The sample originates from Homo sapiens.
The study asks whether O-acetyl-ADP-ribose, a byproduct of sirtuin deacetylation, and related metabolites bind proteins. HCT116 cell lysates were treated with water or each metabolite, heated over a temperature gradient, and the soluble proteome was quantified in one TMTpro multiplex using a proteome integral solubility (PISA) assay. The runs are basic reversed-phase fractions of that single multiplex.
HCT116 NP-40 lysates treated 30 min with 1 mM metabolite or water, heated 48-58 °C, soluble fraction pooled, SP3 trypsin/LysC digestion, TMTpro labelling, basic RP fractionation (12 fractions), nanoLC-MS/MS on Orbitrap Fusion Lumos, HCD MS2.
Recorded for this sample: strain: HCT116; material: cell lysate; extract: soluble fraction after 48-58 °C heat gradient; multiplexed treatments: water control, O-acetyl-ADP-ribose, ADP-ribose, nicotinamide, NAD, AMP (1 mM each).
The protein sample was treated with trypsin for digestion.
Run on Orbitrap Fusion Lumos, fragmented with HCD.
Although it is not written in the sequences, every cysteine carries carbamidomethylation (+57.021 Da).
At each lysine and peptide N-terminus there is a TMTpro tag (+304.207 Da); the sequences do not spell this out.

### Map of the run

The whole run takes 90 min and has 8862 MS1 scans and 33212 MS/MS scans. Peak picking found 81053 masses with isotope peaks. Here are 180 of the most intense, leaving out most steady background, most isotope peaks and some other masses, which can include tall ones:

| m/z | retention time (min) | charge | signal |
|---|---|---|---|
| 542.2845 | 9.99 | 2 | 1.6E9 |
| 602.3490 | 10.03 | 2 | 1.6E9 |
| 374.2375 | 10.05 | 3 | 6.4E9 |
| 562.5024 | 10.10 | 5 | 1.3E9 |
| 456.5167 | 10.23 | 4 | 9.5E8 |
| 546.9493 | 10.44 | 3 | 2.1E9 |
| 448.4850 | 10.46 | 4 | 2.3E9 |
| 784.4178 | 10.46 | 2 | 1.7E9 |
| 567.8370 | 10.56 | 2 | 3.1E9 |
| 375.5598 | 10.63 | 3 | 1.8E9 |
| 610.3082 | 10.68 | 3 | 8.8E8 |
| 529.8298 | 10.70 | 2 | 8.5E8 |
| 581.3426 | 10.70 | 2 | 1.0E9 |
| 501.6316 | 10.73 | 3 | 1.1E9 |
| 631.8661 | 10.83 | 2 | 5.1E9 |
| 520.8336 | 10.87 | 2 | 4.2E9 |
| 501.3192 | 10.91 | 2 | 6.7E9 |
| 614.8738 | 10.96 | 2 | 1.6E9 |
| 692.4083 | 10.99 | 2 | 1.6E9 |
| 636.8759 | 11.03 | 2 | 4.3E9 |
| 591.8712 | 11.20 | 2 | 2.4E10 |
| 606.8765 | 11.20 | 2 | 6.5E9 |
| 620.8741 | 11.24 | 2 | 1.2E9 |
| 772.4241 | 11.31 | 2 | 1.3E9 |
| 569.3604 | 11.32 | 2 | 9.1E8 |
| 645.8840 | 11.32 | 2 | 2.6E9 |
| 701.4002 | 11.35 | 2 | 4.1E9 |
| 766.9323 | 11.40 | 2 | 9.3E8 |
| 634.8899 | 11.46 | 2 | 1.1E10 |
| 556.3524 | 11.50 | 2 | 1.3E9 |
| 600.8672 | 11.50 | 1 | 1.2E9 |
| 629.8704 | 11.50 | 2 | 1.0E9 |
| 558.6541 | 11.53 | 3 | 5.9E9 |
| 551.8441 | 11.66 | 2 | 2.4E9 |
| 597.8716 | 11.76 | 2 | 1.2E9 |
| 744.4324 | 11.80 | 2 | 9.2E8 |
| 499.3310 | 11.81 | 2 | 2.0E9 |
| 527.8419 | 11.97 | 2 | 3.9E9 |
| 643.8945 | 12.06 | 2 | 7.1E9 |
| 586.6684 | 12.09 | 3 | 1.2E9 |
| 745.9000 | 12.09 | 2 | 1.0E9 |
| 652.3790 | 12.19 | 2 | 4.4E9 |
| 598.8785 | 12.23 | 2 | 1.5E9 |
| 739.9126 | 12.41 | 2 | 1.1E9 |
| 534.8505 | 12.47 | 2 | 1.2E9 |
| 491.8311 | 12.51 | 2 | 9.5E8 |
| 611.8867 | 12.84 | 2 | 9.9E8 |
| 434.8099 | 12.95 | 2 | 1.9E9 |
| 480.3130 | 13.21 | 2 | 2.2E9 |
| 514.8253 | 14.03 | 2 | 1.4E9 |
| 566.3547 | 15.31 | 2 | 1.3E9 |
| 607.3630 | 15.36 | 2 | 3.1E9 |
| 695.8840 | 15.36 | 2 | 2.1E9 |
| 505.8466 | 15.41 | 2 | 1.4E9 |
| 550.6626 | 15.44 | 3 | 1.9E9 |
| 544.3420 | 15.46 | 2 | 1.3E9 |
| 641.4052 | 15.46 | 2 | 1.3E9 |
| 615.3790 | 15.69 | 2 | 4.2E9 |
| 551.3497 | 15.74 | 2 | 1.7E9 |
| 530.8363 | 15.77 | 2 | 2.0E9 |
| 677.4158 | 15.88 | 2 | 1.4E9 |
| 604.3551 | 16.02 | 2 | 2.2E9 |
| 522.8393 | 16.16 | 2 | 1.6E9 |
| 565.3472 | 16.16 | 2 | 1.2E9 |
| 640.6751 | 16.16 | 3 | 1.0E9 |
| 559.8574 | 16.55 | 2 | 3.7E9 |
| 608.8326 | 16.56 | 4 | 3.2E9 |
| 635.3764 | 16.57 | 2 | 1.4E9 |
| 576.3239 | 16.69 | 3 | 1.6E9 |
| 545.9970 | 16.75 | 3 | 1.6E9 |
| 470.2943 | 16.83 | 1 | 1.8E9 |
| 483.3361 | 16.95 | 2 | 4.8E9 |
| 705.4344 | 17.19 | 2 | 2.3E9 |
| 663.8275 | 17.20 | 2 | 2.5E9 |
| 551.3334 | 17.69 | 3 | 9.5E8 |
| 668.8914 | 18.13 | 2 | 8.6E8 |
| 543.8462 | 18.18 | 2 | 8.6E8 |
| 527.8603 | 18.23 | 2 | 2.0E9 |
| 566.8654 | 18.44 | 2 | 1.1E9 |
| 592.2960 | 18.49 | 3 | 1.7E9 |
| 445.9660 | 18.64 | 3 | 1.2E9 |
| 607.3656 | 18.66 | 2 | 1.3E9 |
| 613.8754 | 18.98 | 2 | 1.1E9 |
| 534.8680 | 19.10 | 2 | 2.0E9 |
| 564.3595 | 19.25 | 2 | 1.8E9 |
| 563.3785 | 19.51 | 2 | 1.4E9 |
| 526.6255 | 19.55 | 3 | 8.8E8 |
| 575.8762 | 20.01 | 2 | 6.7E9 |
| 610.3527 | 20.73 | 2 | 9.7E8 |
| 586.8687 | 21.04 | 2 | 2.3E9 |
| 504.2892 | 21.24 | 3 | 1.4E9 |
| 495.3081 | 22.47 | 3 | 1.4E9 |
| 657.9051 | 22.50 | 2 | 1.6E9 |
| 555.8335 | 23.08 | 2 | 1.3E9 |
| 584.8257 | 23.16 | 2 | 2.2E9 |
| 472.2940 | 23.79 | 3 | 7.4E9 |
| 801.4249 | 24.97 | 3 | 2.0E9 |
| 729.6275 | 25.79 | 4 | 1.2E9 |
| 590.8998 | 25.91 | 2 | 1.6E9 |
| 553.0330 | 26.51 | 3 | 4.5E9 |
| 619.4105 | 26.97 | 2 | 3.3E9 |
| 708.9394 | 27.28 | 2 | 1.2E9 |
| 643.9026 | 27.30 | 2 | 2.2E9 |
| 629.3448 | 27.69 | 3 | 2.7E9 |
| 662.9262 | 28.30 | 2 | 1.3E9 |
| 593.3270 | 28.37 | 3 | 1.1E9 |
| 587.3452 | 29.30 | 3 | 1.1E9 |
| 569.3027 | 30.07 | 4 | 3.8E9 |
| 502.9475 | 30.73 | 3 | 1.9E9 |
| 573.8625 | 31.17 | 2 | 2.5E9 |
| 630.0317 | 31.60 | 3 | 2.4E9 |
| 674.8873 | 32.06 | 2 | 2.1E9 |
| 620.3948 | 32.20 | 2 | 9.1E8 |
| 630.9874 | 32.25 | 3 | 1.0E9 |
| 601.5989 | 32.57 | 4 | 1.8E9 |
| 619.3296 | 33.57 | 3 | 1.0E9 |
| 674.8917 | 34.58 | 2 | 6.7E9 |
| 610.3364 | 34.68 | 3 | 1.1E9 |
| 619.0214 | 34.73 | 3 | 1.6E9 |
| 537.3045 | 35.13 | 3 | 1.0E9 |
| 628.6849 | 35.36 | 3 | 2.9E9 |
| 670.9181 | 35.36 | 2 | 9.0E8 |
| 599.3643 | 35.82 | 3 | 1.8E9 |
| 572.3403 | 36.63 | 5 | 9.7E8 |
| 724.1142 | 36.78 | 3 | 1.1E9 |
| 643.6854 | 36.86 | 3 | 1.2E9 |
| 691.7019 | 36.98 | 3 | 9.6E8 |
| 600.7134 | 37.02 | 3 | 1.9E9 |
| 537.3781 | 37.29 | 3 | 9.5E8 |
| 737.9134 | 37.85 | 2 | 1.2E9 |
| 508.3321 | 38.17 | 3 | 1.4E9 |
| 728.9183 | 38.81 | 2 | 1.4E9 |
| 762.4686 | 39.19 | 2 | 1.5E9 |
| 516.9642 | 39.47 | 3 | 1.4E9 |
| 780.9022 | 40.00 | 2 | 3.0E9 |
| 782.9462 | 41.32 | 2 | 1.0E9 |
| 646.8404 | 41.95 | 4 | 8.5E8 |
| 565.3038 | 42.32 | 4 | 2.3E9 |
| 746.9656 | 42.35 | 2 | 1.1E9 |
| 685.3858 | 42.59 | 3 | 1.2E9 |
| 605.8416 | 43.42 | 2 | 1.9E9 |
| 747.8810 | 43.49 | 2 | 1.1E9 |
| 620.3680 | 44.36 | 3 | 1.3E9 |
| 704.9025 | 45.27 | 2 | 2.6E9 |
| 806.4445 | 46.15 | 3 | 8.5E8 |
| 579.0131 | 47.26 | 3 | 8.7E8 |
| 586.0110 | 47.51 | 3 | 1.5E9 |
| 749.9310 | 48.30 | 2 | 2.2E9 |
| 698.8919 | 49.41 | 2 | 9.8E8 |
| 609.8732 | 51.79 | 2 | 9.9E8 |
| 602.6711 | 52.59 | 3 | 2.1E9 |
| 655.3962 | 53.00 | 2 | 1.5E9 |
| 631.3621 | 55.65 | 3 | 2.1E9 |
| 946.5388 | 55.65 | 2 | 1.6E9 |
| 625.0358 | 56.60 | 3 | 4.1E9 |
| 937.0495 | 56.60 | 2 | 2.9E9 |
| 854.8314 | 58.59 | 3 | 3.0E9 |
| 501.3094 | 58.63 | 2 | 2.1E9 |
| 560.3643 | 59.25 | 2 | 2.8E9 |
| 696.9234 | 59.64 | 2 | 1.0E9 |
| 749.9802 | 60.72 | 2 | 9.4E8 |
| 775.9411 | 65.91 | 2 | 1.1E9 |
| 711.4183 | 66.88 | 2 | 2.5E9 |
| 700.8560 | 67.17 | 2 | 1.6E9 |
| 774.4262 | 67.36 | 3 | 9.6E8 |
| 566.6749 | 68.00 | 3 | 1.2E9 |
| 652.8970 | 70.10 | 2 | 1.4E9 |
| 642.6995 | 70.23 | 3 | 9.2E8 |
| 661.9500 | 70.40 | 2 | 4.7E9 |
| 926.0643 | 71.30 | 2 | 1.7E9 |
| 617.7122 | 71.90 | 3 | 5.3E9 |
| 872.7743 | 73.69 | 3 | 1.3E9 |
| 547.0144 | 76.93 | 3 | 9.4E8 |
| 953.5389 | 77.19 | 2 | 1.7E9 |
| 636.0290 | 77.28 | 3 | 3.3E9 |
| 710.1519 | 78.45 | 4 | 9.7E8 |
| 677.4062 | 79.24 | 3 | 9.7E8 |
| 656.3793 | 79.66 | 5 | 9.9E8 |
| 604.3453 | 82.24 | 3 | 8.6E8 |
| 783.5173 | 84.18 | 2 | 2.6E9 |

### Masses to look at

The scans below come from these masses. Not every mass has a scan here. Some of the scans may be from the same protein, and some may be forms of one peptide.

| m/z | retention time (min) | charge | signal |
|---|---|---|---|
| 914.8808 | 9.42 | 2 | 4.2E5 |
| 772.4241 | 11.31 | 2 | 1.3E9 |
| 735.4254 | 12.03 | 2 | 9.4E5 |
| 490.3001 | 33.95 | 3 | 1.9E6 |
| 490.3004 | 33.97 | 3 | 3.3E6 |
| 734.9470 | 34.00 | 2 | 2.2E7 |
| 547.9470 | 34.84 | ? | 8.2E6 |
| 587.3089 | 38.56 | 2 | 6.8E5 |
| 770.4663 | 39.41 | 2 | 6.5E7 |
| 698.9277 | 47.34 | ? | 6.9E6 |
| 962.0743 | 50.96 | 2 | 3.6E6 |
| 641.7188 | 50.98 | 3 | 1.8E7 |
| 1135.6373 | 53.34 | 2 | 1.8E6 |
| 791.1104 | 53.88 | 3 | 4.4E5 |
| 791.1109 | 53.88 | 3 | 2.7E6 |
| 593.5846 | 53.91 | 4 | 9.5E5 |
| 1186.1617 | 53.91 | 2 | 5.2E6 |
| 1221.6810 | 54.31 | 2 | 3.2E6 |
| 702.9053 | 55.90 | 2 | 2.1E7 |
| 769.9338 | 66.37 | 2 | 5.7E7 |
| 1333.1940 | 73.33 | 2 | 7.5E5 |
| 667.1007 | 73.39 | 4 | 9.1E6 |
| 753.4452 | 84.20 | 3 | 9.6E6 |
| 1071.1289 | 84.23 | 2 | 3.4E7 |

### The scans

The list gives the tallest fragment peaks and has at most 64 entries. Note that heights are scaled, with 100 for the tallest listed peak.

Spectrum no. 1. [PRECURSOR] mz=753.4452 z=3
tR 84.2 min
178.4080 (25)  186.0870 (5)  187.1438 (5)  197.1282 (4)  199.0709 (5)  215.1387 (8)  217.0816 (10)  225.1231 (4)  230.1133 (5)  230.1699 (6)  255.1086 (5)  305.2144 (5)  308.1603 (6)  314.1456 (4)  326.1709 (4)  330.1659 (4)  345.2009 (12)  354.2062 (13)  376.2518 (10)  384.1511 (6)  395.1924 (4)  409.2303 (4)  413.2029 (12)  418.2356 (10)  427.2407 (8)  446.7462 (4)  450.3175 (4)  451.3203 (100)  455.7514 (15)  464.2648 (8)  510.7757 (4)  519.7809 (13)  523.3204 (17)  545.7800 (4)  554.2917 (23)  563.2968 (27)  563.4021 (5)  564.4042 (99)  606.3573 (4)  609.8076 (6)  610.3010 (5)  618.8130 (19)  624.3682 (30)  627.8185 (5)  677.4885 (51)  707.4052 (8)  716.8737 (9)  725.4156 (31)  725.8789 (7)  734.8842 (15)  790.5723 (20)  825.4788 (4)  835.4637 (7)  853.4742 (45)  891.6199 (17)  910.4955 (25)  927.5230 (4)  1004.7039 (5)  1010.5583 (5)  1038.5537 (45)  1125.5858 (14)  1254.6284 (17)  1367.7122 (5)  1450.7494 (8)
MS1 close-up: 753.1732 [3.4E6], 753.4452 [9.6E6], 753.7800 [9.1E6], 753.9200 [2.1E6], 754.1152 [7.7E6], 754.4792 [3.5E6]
Peptide call: AFTTQGQSELTLLLK (0.99)
Source protein: eIF5-mimic protein 2 (BZW1, Q7L1Q6)
What each peak is:
  186.0870 internal-QG
  187.1438 internal-LT-CO
  197.1282 internal-LT-H2O
  199.0709 internal-SE-H2O
  215.1387 internal-LT
  217.0816 internal-SE
  230.1133 internal-TQ
  305.2144 intact tag
  314.1456 internal-QGQ
  330.1659 internal-SEL
  376.2518 b1+
  451.3203 y1+
  523.3204 b2+
  564.4042 y2+
  606.3573 b3-H2O+
  624.3682 b3+
  677.4885 y3+
  707.4052 b4-H2O+
  725.4156 b4+
  790.5723 y4+
  825.4788 a5+
  835.4637 b5-H2O+
  853.4742 b5+
  891.6199 y5+
  910.4955 b6+
  1004.7039 y6+
  1010.5583 a7+
  1038.5537 b7+
  1125.5858 b8+
  1254.6284 b9+
  1367.7122 b10+
  1450.7494 b11-H2O+

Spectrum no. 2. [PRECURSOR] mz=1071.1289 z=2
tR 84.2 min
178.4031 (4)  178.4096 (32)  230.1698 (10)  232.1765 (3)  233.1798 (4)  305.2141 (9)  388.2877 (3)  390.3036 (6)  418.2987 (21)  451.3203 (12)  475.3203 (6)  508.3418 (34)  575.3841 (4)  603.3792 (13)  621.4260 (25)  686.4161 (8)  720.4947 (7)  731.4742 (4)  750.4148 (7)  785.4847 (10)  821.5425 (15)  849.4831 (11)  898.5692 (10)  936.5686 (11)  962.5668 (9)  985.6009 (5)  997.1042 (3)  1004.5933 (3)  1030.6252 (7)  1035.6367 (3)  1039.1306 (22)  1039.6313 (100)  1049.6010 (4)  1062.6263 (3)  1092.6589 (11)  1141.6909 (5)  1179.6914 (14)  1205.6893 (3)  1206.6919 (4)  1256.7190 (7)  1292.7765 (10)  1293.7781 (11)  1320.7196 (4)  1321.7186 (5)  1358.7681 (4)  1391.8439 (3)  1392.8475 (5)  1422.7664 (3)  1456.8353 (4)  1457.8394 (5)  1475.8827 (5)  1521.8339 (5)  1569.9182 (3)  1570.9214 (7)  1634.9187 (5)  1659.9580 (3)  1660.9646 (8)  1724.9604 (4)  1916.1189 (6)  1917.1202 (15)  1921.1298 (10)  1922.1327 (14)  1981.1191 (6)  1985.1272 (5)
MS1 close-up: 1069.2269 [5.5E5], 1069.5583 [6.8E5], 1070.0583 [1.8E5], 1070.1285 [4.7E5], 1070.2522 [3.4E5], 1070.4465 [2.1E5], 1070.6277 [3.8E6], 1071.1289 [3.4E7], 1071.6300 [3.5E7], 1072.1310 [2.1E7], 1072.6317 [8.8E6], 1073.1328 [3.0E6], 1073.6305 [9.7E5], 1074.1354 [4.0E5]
Peptide call: LGQM(ox)VLSGVDTVLGK (0.99)
Source protein: Perilipin-3 (PLIN3, O60664)
What each peak is:
  305.2141 intact tag
  390.3036 a1+
  418.2987 b1+
  451.3203 y1+
  475.3203 b2+
  508.3418 y2+
  575.3841 a3+
  603.3792 b3+
  621.4260 y3+
  686.4161 b4-CH4SO+
  720.4947 y4+
  750.4148 b4+
  785.4847 b5-CH4SO+
  821.5425 y5+
  849.4831 b5+
  898.5692 b6-CH4SO+
  936.5686 y6+
  962.5668 b6+
  985.6009 b7-CH4SO+
  1035.6367 y7+
  1039.1306 prec-CH4SO++
  1049.6010 b7+
  1092.6589 y8+
  1141.6909 b9-CH4SO+
  1179.6914 y9+
  1205.6893 b9+
  1206.6919 b9+ M+1
  1256.7190 b10-CH4SO+
  1292.7765 y10+
  1293.7781 y10+ M+1
  1320.7196 b10+
  1321.7186 b10+ M+1
  1391.8439 y11+
  1392.8475 y11+ M+1
  1456.8353 b12-CH4SO+
  1457.8394 b12-CH4SO+ M+1
  1569.9182 b13-CH4SO+
  1659.9580 y14-CH4SO+

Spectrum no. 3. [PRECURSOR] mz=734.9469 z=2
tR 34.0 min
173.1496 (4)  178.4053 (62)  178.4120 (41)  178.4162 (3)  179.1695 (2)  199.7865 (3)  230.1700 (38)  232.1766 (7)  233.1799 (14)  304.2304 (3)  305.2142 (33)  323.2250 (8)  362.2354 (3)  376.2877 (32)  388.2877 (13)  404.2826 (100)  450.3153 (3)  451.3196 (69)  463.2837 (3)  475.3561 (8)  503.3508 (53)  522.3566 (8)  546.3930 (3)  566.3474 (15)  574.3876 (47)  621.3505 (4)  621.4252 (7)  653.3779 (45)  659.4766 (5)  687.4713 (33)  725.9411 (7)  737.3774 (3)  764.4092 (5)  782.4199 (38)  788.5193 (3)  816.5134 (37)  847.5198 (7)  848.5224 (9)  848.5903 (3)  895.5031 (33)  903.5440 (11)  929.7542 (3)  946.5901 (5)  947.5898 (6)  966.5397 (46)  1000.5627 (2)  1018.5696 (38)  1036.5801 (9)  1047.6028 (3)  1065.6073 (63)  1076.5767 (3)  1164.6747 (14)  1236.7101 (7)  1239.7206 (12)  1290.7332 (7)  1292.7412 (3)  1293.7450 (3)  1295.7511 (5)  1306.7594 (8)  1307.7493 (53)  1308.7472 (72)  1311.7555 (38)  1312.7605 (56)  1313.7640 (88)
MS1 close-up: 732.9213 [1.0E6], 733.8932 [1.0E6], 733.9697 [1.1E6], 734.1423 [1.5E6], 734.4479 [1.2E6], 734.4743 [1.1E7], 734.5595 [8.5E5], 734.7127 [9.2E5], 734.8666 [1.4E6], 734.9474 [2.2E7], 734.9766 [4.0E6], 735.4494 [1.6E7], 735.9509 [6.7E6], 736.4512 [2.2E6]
Peptide call: VVALESDK (0.99)
Source protein: Dimethyladenosine transferase 2, mitochondrial (TFB2M, Q9H5Q4)
What each peak is:
  305.2142 intact tag
  376.2877 a1+
  404.2826 b1+
  451.3196 y1+
  475.3561 a2+
  503.3508 b2+
  546.3930 a3+
  566.3474 y2+
  574.3876 b3+
  653.3779 y3+
  659.4766 a4+
  687.4713 b4+
  725.9411 prec-H2O++
  764.4092 y4-H2O+
  782.4199 y4+
  788.5193 a5+
  816.5134 b5+
  895.5031 y5+
  903.5440 b6+
  966.5397 y6+
  1000.5627 b7-H2O+
  1018.5696 b7+
  1047.6028 y7-H2O+
  1065.6073 y7+

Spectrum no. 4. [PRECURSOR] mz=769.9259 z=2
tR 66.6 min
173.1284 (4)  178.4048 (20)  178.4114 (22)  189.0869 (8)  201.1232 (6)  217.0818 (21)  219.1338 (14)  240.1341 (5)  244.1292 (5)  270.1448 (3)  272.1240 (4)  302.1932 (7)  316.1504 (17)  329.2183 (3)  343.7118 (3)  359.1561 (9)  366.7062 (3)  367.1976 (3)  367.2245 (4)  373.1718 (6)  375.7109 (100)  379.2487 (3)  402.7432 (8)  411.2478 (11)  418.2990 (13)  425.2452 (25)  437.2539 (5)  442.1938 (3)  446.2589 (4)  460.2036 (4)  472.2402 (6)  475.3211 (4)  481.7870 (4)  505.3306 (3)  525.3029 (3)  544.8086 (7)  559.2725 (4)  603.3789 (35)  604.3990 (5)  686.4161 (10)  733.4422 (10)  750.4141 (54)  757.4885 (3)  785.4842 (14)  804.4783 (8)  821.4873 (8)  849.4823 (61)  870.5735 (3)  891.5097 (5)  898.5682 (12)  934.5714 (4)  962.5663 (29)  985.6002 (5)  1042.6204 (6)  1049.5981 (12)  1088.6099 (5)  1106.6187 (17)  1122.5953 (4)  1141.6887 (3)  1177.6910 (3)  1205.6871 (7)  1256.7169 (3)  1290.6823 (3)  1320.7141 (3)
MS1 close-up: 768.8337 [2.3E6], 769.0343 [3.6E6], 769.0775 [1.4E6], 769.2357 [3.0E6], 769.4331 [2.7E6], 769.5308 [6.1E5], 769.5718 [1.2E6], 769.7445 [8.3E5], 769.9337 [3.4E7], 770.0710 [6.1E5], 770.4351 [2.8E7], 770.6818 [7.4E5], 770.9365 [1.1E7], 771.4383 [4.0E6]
Against scan 2, the neutral mass is about 602.41 Da lighter. Shared peaks include scan 2's b2+, b3+, b4+, b5+, b6+, b7+, b9+ and b10+. Shifted by that mass: that scan's y5+ to 219.1338 (y2+ here).
Peptide call: LGQM(ox)VLSGVDTV (0.99)
Source protein: Perilipin-3 (PLIN3, O60664)
What each peak is:
  189.0869 internal-DT-CO
  201.1232 y2-H2O+
  217.0818 internal-DT
  219.1338 y2+
  244.1292 internal-SGV
  272.1240 internal-GVD
  316.1504 y3-H2O+
  359.1561 internal-SGVD
  373.1718 internal-GVDT
  418.2990 b1+
  472.2402 y5-H2O+
  475.3211 b2+
  559.2725 y6-H2O+
  603.3789 b3+
  686.4161 b4-CH4SO+
  750.4141 b4+
  785.4842 b5-CH4SO+
  821.4873 a5+
  849.4823 b5+
  898.5682 b6-CH4SO+
  934.5714 a6+
  962.5663 b6+
  985.6002 b7-CH4SO+
  1042.6204 b8-CH4SO+
  1049.5981 b7+
  1088.6099 b8-H2O+
  1106.6187 b8+
  1141.6887 b9-CH4SO+
  1177.6910 a9+
  1205.6871 b9+
  1256.7169 b10-CH4SO+
  1320.7141 b10+

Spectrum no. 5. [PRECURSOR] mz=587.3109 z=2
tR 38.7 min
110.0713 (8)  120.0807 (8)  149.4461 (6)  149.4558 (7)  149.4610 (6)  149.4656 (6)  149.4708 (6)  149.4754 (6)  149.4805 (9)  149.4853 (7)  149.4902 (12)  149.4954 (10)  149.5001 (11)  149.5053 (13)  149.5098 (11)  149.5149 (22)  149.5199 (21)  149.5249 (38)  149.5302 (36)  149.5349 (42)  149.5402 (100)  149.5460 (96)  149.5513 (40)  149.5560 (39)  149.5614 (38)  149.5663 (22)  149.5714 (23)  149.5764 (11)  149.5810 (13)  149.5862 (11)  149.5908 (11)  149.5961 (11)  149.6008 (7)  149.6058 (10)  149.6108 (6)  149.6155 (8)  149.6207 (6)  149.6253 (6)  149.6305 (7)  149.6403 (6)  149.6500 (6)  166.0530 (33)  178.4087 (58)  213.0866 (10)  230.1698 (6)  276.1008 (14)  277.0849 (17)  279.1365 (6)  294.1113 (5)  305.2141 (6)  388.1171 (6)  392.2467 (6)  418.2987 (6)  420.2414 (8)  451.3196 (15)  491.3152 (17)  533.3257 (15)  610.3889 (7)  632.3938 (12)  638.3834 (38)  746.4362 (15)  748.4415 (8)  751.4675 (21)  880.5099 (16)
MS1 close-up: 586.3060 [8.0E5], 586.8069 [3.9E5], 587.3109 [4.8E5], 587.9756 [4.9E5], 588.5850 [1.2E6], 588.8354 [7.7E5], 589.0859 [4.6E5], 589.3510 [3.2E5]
Peptide call: SVFLEQM(ox) (0.99)
Source protein: eIF5-mimic protein 2 (BZW1, Q7L1Q6)
What each peak is:
  120.0807 immonium F
  166.0530 y1+
  276.1008 y2-H2O+
  277.0849 y2-NH3+
  294.1113 y2+
  305.2141 intact tag
  392.2467 b1+
  491.3152 b2+
  610.3889 a3+
  638.3834 b3+
  751.4675 b4+
  880.5099 b5+

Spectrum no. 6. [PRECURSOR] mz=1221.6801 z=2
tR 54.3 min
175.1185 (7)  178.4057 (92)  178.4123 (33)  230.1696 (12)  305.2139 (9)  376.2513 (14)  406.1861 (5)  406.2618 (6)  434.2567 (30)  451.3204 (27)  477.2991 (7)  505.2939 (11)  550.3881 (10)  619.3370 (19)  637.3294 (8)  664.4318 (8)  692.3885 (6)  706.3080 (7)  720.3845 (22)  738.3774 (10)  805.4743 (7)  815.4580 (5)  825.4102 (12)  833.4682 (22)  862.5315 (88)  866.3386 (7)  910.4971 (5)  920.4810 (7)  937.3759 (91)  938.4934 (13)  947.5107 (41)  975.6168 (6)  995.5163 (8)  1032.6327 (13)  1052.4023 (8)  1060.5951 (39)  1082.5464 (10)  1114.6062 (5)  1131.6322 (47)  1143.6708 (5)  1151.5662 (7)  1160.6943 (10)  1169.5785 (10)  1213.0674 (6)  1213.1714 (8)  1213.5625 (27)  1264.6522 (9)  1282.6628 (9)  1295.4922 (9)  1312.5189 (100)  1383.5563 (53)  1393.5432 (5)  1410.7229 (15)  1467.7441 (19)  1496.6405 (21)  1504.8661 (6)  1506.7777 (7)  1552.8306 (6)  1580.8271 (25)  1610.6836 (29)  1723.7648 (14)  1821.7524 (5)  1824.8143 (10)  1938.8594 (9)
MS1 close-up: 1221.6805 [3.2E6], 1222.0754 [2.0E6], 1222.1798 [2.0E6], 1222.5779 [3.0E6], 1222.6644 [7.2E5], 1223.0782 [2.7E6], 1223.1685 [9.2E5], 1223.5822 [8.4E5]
Peptide call: ATCTSLGSSIQGLPTNVK (0.99)
Source protein: Perilipin-3 (PLIN3, O60664)
What each peak is:
  305.2139 intact tag
  376.2513 b1+
  451.3204 y1+
  477.2991 b2+
  550.3881 y2+
  637.3294 b3+
  664.4318 y3+
  738.3774 b4+
  825.4102 b5+
  862.5315 y5+
  910.4971 a6+
  920.4810 b6-H2O+
  938.4934 b6+
  975.6168 y6+
  995.5163 b7+
  1032.6327 y7+
  1082.5464 b8+
  1143.6708 y8-NH3+
  1151.5662 b9-H2O+
  1160.6943 y8+
  1169.5785 b9+
  1213.1714 prec-NH3++
  1264.6522 b10-H2O+
  1282.6628 b10+
  1410.7229 b11+
  1467.7441 b12+
  1504.8661 y12+
  1552.8306 a13+
  1580.8271 b13+

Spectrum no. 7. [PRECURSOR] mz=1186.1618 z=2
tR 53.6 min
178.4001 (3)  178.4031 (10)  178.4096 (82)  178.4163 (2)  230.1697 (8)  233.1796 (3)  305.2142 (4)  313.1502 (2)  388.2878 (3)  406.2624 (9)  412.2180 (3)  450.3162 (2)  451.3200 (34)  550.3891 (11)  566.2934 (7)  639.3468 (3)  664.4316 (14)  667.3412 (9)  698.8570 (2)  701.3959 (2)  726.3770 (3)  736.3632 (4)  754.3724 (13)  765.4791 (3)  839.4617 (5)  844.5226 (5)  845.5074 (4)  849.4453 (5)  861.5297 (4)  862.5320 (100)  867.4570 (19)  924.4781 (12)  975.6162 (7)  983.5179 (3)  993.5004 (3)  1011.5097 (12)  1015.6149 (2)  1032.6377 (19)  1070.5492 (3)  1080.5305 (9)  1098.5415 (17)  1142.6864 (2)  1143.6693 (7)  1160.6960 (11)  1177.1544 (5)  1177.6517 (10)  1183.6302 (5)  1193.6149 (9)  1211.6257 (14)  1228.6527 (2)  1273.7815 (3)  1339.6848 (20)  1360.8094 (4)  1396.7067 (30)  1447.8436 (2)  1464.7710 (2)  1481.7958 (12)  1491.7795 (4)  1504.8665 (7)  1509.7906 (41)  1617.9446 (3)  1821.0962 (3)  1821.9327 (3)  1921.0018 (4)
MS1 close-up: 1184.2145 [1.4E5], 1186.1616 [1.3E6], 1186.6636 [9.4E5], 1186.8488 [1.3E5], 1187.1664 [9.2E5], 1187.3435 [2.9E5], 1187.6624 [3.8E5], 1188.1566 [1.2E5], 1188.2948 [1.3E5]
Against scan 6, the neutral mass is about 71.04 Da lighter. Shared peaks include scan 6's y1+, y2+, y3+, y5+, y6+, y7+, y8+ and y12+. Shifted by that mass: scan 6's b2+ to 406.2624 (b1+ here), b3+ to 566.2934 (b2+ here), b4+ to 667.3412 (b3+ here), b5+ to 754.3724 (b4+ here), b6+ to 867.4570 (b5+ here).
Peptide call: TCTSLGSSIQGLPTNVK (0.99)
Source protein: Perilipin-3 (PLIN3, O60664)
What each peak is:
  305.2142 intact tag
  313.1502 internal-PTN
  406.2624 b1+
  412.2180 internal-PTNV
  451.3200 y1+
  550.3891 y2+
  566.2934 b2+
  639.3468 a3+
  664.4316 y3+
  667.3412 b3+
  726.3770 a4+
  736.3632 b4-H2O+
  754.3724 b4+
  765.4791 y4+
  839.4617 a5+
  844.5226 y5-H2O+
  845.5074 y5-NH3+
  849.4453 b5-H2O+
  862.5320 y5+
  867.4570 b5+
  924.4781 b6+
  975.6162 y6+
  983.5179 a7+
  993.5004 b7-H2O+
  1011.5097 b7+
  1015.6149 y7-NH3+
  1032.6377 y7+
  1070.5492 a8+
  1080.5305 b8-H2O+
  1098.5415 b8+
  1142.6864 y8-H2O+
  1143.6693 y8-NH3+
  1160.6960 y8+
  1177.1544 prec-H2O++
  1177.6517 prec-NH3++
  1183.6302 a9+
  1193.6149 b9-H2O+
  1211.6257 b9+
  1273.7815 y9+
  1339.6848 b10+
  1360.8094 y10+
  1396.7067 b11+
  1447.8436 y11+
  1481.7958 a12+
  1491.7795 b12-H2O+
  1504.8665 y12+
  1509.7906 b12+
  1617.9446 y13+
  1821.9327 b15+
  1921.0018 b16+

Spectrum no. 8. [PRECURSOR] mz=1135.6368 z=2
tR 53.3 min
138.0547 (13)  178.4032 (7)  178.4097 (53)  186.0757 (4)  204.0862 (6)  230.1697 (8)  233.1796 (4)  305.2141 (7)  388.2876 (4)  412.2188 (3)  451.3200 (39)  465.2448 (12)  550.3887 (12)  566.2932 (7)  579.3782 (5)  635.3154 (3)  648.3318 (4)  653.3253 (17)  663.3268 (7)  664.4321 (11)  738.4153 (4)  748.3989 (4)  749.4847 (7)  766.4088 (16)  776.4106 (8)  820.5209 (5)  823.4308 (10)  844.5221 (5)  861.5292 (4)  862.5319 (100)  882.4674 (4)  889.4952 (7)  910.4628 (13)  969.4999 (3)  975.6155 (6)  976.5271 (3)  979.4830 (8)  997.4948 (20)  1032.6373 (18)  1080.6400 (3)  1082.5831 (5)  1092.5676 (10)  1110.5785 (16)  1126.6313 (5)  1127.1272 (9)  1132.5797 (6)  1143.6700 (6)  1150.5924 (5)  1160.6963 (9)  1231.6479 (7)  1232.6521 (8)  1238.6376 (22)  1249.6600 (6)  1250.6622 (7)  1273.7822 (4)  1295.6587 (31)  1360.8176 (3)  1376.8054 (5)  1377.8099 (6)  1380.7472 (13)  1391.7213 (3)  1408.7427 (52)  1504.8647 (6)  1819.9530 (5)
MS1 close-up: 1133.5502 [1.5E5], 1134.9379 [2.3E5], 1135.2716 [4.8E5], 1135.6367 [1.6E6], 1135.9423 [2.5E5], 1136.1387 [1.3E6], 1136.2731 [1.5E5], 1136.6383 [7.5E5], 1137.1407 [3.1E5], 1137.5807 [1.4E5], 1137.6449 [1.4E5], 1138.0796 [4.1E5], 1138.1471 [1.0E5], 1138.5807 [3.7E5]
Against scan 7, the neutral mass is about 101.05 Da lighter. Recurring here: that scan's y3+, y5+, y6+, y7+, y8+, y9+, y10+ and y12+. Shifted by that mass: scan 7's b2+ to 465.2448 (b1+ here), b3+ to 566.2932 (b2+ here), b4+ to 653.3253 (b3+ here), b5+ to 766.4088 (b4+ here), b6+ to 823.4308 (b5+ here).
Peptide call: CTSLGSSIQGLPTNVK (0.99)
Source protein: Perilipin-3 (PLIN3, O60664)
What each peak is:
  305.2141 intact tag
  412.2188 internal-PTNV
  451.3200 y1+
  465.2448 b1+
  550.3887 y2+
  566.2932 b2+
  635.3154 b3-H2O+
  653.3253 b3+
  664.4321 y3+
  738.4153 a4+
  748.3989 b4-H2O+
  766.4088 b4+
  823.4308 b5+
  844.5221 y5-H2O+
  862.5319 y5+
  882.4674 a6+
  910.4628 b6+
  969.4999 a7+
  975.6155 y6+
  979.4830 b7-H2O+
  997.4948 b7+
  1032.6373 y7+
  1082.5831 a8+
  1092.5676 b8-H2O+
  1110.5785 b8+
  1126.6313 prec-H2O++
  1127.1272 prec-NH3++
  1143.6700 y8-NH3+
  1160.6963 y8+
  1238.6376 b9+
  1273.7822 y9+
  1295.6587 b10+
  1360.8176 y10+
  1380.7472 a11+
  1391.7213 b11-NH3+
  1408.7427 b11+
  1504.8647 y12+
  1819.9530 b15+

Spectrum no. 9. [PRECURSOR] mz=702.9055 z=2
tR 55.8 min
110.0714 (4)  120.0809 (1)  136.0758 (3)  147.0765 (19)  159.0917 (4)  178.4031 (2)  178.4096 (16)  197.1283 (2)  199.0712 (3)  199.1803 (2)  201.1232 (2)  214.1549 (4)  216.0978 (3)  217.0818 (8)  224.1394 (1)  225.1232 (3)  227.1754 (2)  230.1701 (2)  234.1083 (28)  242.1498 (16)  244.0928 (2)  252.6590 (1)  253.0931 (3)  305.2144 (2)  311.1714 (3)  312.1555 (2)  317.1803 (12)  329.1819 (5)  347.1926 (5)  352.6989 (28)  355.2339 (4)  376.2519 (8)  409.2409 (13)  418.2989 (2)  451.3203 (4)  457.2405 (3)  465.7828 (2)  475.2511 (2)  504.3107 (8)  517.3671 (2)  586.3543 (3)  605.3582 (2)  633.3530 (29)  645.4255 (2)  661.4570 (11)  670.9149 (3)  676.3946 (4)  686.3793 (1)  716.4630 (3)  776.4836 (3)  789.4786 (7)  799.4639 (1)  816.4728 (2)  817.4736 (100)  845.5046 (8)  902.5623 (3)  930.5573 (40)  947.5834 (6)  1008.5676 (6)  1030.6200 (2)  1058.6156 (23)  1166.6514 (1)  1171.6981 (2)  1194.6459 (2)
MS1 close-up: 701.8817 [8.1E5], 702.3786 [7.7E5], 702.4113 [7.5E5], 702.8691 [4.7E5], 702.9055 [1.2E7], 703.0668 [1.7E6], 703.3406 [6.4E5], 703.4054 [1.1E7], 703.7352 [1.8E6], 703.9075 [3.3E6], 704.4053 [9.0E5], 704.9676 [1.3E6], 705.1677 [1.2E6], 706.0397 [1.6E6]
Peptide call: AQEALLQLSQ (0.99)
Source protein: Perilipin-3 (PLIN3, O60664)
What each peak is:
  147.0765 y1+
  199.1803 internal-LL-CO
  201.1232 internal-LS
  214.1549 internal-LQ-CO
  216.0978 y2-H2O+
  217.0818 y2-NH3+
  227.1754 internal-LL
  234.1083 y2+
  242.1498 internal-LQ
  305.2144 intact tag
  329.1819 y3-H2O+
  347.1926 y3+
  355.2339 internal-LLQ
  376.2519 b1+
  457.2405 y4-H2O+
  475.2511 y4+
  504.3107 b2+
  605.3582 a3+
  633.3530 b3+
  686.3793 b4-H2O+
  789.4786 a5+
  799.4639 b5-H2O+
  817.4736 b5+
  902.5623 a6+
  930.5573 b6+
  1030.6200 a7+
  1058.6156 b7+
  1171.6981 b8+

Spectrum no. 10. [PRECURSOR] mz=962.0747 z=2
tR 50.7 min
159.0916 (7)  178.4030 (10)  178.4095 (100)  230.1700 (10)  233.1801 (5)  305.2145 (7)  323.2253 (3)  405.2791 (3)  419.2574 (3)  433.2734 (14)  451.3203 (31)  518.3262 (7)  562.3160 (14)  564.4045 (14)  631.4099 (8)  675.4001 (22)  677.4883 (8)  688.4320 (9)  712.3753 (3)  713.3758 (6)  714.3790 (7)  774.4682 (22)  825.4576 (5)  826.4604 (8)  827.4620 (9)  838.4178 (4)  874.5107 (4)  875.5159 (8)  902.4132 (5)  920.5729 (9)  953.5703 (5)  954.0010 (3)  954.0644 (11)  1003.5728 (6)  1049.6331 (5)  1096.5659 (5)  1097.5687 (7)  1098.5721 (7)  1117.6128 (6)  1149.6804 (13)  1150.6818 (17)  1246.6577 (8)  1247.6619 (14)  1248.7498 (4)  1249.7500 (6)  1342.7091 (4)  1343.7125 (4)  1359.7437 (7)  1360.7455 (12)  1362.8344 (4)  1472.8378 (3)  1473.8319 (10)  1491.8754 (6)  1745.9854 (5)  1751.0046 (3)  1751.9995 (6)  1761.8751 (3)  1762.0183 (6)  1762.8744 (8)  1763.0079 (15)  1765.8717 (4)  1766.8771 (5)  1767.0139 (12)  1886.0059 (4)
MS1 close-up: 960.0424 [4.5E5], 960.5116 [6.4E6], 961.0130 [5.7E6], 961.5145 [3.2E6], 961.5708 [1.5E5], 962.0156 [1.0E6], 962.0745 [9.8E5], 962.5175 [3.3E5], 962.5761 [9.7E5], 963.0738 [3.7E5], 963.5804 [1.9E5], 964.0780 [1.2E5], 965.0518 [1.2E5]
Peptide call: QELVTQNELLK (0.99)
Source protein: TNFAIP3-interacting protein 1 (TNIP1, Q15025)
What each peak is:
  305.2145 intact tag
  405.2791 a1+
  433.2734 b1+
  451.3203 y1+
  562.3160 b2+
  564.4045 y2+
  675.4001 b3+
  677.4883 y3+
  774.4682 b4+
  875.5159 b5+
  920.5729 y5+
  1003.5728 b6+
  1117.6128 b7+
  1149.6804 y7+
  1150.6818 y7+ M+1
  1246.6577 b8+
  1248.7498 y8+
  1342.7091 b9-NH3+
  1343.7125 b9-NH3+ M+1
  1359.7437 b9+
  1472.8378 b10+

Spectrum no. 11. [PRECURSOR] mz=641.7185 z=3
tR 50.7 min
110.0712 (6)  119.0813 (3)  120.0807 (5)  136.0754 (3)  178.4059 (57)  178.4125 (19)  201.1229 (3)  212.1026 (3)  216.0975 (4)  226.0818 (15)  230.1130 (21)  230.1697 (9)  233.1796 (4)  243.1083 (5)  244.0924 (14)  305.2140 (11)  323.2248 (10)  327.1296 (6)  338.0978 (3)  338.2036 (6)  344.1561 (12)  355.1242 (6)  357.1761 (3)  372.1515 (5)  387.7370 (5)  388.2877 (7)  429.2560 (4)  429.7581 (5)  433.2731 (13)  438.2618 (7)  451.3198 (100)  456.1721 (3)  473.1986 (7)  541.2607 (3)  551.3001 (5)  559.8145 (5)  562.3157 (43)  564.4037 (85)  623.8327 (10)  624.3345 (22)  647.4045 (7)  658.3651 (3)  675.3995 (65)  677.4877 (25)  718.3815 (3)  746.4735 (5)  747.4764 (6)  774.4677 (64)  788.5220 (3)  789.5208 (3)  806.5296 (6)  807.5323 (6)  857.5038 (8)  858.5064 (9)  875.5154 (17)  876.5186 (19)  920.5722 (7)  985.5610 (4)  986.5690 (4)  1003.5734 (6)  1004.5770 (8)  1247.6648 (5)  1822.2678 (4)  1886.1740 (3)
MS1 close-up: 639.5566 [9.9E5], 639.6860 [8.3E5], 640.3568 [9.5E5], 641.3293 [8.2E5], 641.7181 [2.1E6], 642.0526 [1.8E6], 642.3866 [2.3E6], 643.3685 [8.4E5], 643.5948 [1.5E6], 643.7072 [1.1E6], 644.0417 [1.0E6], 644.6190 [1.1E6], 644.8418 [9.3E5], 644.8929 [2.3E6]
Same neutral mass as scan 10, in a different charge state and at about the same time. Recurring here: scan 10's b3+, b4+, b5+, b6+, y1+, y2+, y3+ and y5+.
Peptide call: QELVTQNELLK (0.99)
Source protein: TNFAIP3-interacting protein 1 (TNIP1, Q15025)
What each peak is:
  201.1229 internal-VT
  212.1026 internal-TQ-H2O
  216.0975 internal-NE-CO
  226.0818 internal-NE-H2O
  230.1130 internal-TQ
  243.1083 internal-QN
  244.0924 internal-NE
  305.2140 intact tag
  344.1561 internal-TQN
  357.1761 internal-NEL
  372.1515 internal-QNE
  433.2731 b1+
  451.3198 y1+
  473.1986 internal-TQNE
  562.3157 b2+
  564.4037 y2+
  647.4045 a3+
  675.3995 b3+
  677.4877 y3+
  746.4735 a4+
  774.4677 b4+
  788.5220 y4-H2O+
  806.5296 y4+
  857.5038 b5-H2O+
  875.5154 b5+
  876.5186 b5+ M+1
  920.5722 y5+
  985.5610 b6-H2O+
  986.5690 b6-H2O+ M+1
  1003.5734 b6+

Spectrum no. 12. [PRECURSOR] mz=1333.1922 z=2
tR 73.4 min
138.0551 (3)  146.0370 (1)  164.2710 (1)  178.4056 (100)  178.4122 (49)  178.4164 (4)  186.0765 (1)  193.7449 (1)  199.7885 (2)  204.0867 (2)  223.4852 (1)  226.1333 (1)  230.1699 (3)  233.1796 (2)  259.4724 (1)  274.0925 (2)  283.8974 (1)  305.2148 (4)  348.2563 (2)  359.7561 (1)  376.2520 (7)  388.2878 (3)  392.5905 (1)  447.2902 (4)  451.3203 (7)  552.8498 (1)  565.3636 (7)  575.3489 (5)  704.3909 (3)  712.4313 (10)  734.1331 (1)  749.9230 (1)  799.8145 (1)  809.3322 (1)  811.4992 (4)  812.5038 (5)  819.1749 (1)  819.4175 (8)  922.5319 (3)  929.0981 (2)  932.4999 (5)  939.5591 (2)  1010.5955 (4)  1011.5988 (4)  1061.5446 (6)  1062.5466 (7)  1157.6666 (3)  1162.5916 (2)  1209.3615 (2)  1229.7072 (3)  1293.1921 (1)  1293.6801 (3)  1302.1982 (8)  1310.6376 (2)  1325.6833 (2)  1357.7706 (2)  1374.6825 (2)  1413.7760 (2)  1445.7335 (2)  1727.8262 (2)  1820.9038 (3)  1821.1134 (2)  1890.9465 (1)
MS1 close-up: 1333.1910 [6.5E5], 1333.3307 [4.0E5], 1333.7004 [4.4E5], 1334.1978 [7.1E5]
Peptide call: AAQEDLETM(ox)QAFAQVFNK (0.99)
Source protein: eIF5-mimic protein 2 (BZW1, Q7L1Q6)
What each peak is:
  305.2148 intact tag
  348.2563 a1+
  376.2520 b1+
  447.2902 b2+
  451.3203 y1+
  565.3636 y2+
  575.3489 b3+
  704.3909 b4+
  712.4313 y3+
  811.4992 y4+
  812.5038 y4+ M+1
  819.4175 b5+
  922.5319 y5-NH3+
  932.4999 b6+
  939.5591 y5+
  1010.5955 y6+
  1011.5988 y6+ M+1
  1061.5446 b7+
  1062.5466 b7+ M+1
  1157.6666 y7+
  1162.5916 b8+

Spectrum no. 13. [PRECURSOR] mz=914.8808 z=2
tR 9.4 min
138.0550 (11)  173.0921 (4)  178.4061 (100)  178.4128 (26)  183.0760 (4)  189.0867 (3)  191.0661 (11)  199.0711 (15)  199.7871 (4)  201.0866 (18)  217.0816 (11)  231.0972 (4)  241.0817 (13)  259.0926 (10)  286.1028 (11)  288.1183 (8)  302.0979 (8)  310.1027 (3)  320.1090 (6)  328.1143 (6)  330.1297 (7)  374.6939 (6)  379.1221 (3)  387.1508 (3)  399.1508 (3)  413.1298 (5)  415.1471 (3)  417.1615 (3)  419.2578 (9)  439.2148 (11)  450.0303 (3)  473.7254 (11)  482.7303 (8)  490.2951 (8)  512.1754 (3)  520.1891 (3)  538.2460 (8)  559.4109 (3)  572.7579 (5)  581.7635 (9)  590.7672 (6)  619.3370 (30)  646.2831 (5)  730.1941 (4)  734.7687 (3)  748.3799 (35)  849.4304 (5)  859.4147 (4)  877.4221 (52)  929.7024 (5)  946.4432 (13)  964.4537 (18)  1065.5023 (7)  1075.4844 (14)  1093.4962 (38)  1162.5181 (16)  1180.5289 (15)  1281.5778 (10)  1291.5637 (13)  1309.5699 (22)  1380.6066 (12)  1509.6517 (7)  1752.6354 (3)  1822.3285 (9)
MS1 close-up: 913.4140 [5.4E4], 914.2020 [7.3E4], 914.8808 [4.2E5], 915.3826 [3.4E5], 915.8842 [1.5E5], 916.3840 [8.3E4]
Peptide call: NAEEESESEAEEGD (0.99)
Source protein: eIF5-mimic protein 2 (BZW1, Q7L1Q6)
What each peak is:
  173.0921 internal-AE-CO
  183.0760 internal-AE-H2O
  189.0867 internal-ES-CO
  191.0661 y2+
  199.0711 internal-ES-H2O
  201.0866 internal-AE
  217.0816 internal-ES
  231.0972 internal-EE-CO
  241.0817 internal-EE-H2O
  259.0926 internal-EE
  288.1183 internal-SEA
  302.0979 y3-H2O+
  320.1090 y3+
  330.1297 internal-AEE
  387.1508 internal-AEEG
  417.1615 internal-ESEA
  419.2578 b1+
  490.2951 b2+
  520.1891 y5+
  619.3370 b3+
  748.3799 b4+
  849.4304 a5+
  859.4147 b5-H2O+
  877.4221 b5+
  946.4432 b6-H2O+
  964.4537 b6+
  1065.5023 a7+
  1075.4844 b7-H2O+
  1093.4962 b7+
  1162.5181 b8-H2O+
  1180.5289 b8+
  1281.5778 a9+
  1291.5637 b9-H2O+
  1309.5699 b9+
  1380.6066 b10+
  1509.6517 b11+

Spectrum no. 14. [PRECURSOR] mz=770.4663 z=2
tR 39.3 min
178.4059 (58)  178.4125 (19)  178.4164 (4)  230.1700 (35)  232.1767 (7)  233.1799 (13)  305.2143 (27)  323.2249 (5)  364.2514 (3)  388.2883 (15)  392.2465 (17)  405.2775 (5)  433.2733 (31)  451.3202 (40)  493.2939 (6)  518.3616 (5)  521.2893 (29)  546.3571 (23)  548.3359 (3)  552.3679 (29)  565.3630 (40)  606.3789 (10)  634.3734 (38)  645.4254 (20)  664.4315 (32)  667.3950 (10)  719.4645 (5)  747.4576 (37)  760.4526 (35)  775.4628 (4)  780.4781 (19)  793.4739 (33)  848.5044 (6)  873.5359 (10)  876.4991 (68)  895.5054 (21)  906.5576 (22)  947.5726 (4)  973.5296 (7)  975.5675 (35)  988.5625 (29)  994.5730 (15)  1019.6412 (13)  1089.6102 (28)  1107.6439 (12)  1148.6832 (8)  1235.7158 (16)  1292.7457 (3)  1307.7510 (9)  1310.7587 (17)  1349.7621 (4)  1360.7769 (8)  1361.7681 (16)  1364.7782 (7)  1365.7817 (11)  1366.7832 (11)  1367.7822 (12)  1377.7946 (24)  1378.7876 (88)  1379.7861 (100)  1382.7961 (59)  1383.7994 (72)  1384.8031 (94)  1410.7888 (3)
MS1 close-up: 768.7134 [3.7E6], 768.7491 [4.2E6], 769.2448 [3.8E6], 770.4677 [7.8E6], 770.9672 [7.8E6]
Peptide call: SELLEVNK (0.99)
Source protein: TNFAIP3-interacting protein 1 (TNIP1, Q15025)
What each peak is:
  305.2143 intact tag
  364.2514 a1+
  392.2465 b1+
  451.3202 y1+
  493.2939 a2+
  521.2893 b2+
  548.3359 y2-NH3+
  565.3630 y2+
  606.3789 a3+
  634.3734 b3+
  664.4315 y3+
  719.4645 a4+
  747.4576 b4+
  775.4628 y4-H2O+
  793.4739 y4+
  848.5044 a5+
  876.4991 b5+
  906.5576 y5+
  947.5726 a6+
  975.5675 b6+
  1019.6412 y6+
  1089.6102 b7+
  1148.6832 y7+

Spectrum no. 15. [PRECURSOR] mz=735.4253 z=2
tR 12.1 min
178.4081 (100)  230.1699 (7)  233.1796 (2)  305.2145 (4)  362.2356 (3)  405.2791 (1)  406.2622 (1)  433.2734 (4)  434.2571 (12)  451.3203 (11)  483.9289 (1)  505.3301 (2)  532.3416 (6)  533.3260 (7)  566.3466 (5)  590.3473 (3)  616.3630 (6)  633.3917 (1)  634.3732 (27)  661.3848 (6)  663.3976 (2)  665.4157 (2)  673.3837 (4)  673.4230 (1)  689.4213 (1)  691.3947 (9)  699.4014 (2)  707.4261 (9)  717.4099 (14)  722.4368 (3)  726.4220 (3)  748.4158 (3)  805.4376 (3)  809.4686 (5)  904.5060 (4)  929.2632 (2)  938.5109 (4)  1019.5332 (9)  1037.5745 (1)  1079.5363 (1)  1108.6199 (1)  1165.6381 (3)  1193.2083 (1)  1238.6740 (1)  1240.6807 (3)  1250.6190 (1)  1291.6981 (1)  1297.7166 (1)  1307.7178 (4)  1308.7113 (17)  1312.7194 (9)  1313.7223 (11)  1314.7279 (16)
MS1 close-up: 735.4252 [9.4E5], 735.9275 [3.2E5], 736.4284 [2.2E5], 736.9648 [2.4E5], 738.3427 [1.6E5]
Peptide call: GAVQ(deam)SGVDK (0.99)
Source protein: Perilipin-3 (PLIN3, O60664)
What each peak is:
  305.2145 intact tag
  362.2356 b1+
  405.2791 a2+
  433.2734 b2+
  451.3203 y1+
  532.3416 b3+
  566.3466 y2+
  633.3917 a4+
  661.3848 b4+
  665.4157 y3+
  722.4368 y4+
  726.4220 prec-H2O++
  748.4158 b5+
  805.4376 b6+
  809.4686 y5+
  904.5060 b7+
  938.5109 y6+
  1019.5332 b8+
  1037.5745 y7+
  1108.6199 y8+

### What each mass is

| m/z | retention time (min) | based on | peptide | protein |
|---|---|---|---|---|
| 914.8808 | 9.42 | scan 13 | NAEEESESEAEEGD | BZW1 |
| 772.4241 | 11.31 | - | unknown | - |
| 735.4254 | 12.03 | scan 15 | GAVQ(deam)SGVDK | PLIN3 |
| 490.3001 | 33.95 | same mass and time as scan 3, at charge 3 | VVALESDK | TFB2M |
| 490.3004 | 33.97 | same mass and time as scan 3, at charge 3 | VVALESDK | TFB2M |
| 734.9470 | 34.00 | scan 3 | VVALESDK | TFB2M |
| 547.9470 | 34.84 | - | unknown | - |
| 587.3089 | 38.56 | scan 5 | SVFLEQM(ox) | BZW1 |
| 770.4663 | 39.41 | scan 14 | SELLEVNK | TNIP1 |
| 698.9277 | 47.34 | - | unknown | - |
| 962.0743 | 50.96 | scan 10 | QELVTQNELLK | TNIP1 |
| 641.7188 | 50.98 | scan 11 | QELVTQNELLK | TNIP1 |
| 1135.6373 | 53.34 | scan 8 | CTSLGSSIQGLPTNVK | PLIN3 |
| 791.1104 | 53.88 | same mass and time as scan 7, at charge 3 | TCTSLGSSIQGLPTNVK | PLIN3 |
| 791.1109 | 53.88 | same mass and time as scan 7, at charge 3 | TCTSLGSSIQGLPTNVK | PLIN3 |
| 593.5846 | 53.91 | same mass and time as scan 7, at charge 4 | TCTSLGSSIQGLPTNVK | PLIN3 |
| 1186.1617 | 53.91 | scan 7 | TCTSLGSSIQGLPTNVK | PLIN3 |
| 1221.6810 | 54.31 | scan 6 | ATCTSLGSSIQGLPTNVK | PLIN3 |
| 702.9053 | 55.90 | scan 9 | AQEALLQLSQ | PLIN3 |
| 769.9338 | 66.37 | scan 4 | LGQM(ox)VLSGVDTV | PLIN3 |
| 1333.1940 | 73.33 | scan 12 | AAQEDLETM(ox)QAFAQVFNK | BZW1 |
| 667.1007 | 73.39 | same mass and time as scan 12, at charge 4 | AAQEDLETM(ox)QAFAQVFNK | BZW1 |
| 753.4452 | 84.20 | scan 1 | AFTTQGQSELTLLLK | BZW1 |
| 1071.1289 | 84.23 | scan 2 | LGQM(ox)VLSGVDTVLGK | PLIN3 |

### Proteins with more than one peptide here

- Scans 1, 5, 12 and 13: 4 peptides of eIF5-mimic protein 2 (BZW1, Q7L1Q6). These scans cover residues 99-116, 330-344, 391-397 and 406-419 of its 419 residues.
- Scans 2, 4, 6, 7, 8, 9 and 15: 7 peptides of Perilipin-3 (PLIN3, O60664). These scans cover residues 156-164, 181-195, 265-274 and 339-356 of its 434 residues.
- Scans 10, 11 and 14: 2 peptides of TNFAIP3-interacting protein 1 (TNIP1, Q15025). These scans cover residues 311-318 and 453-463 of its 636 residues.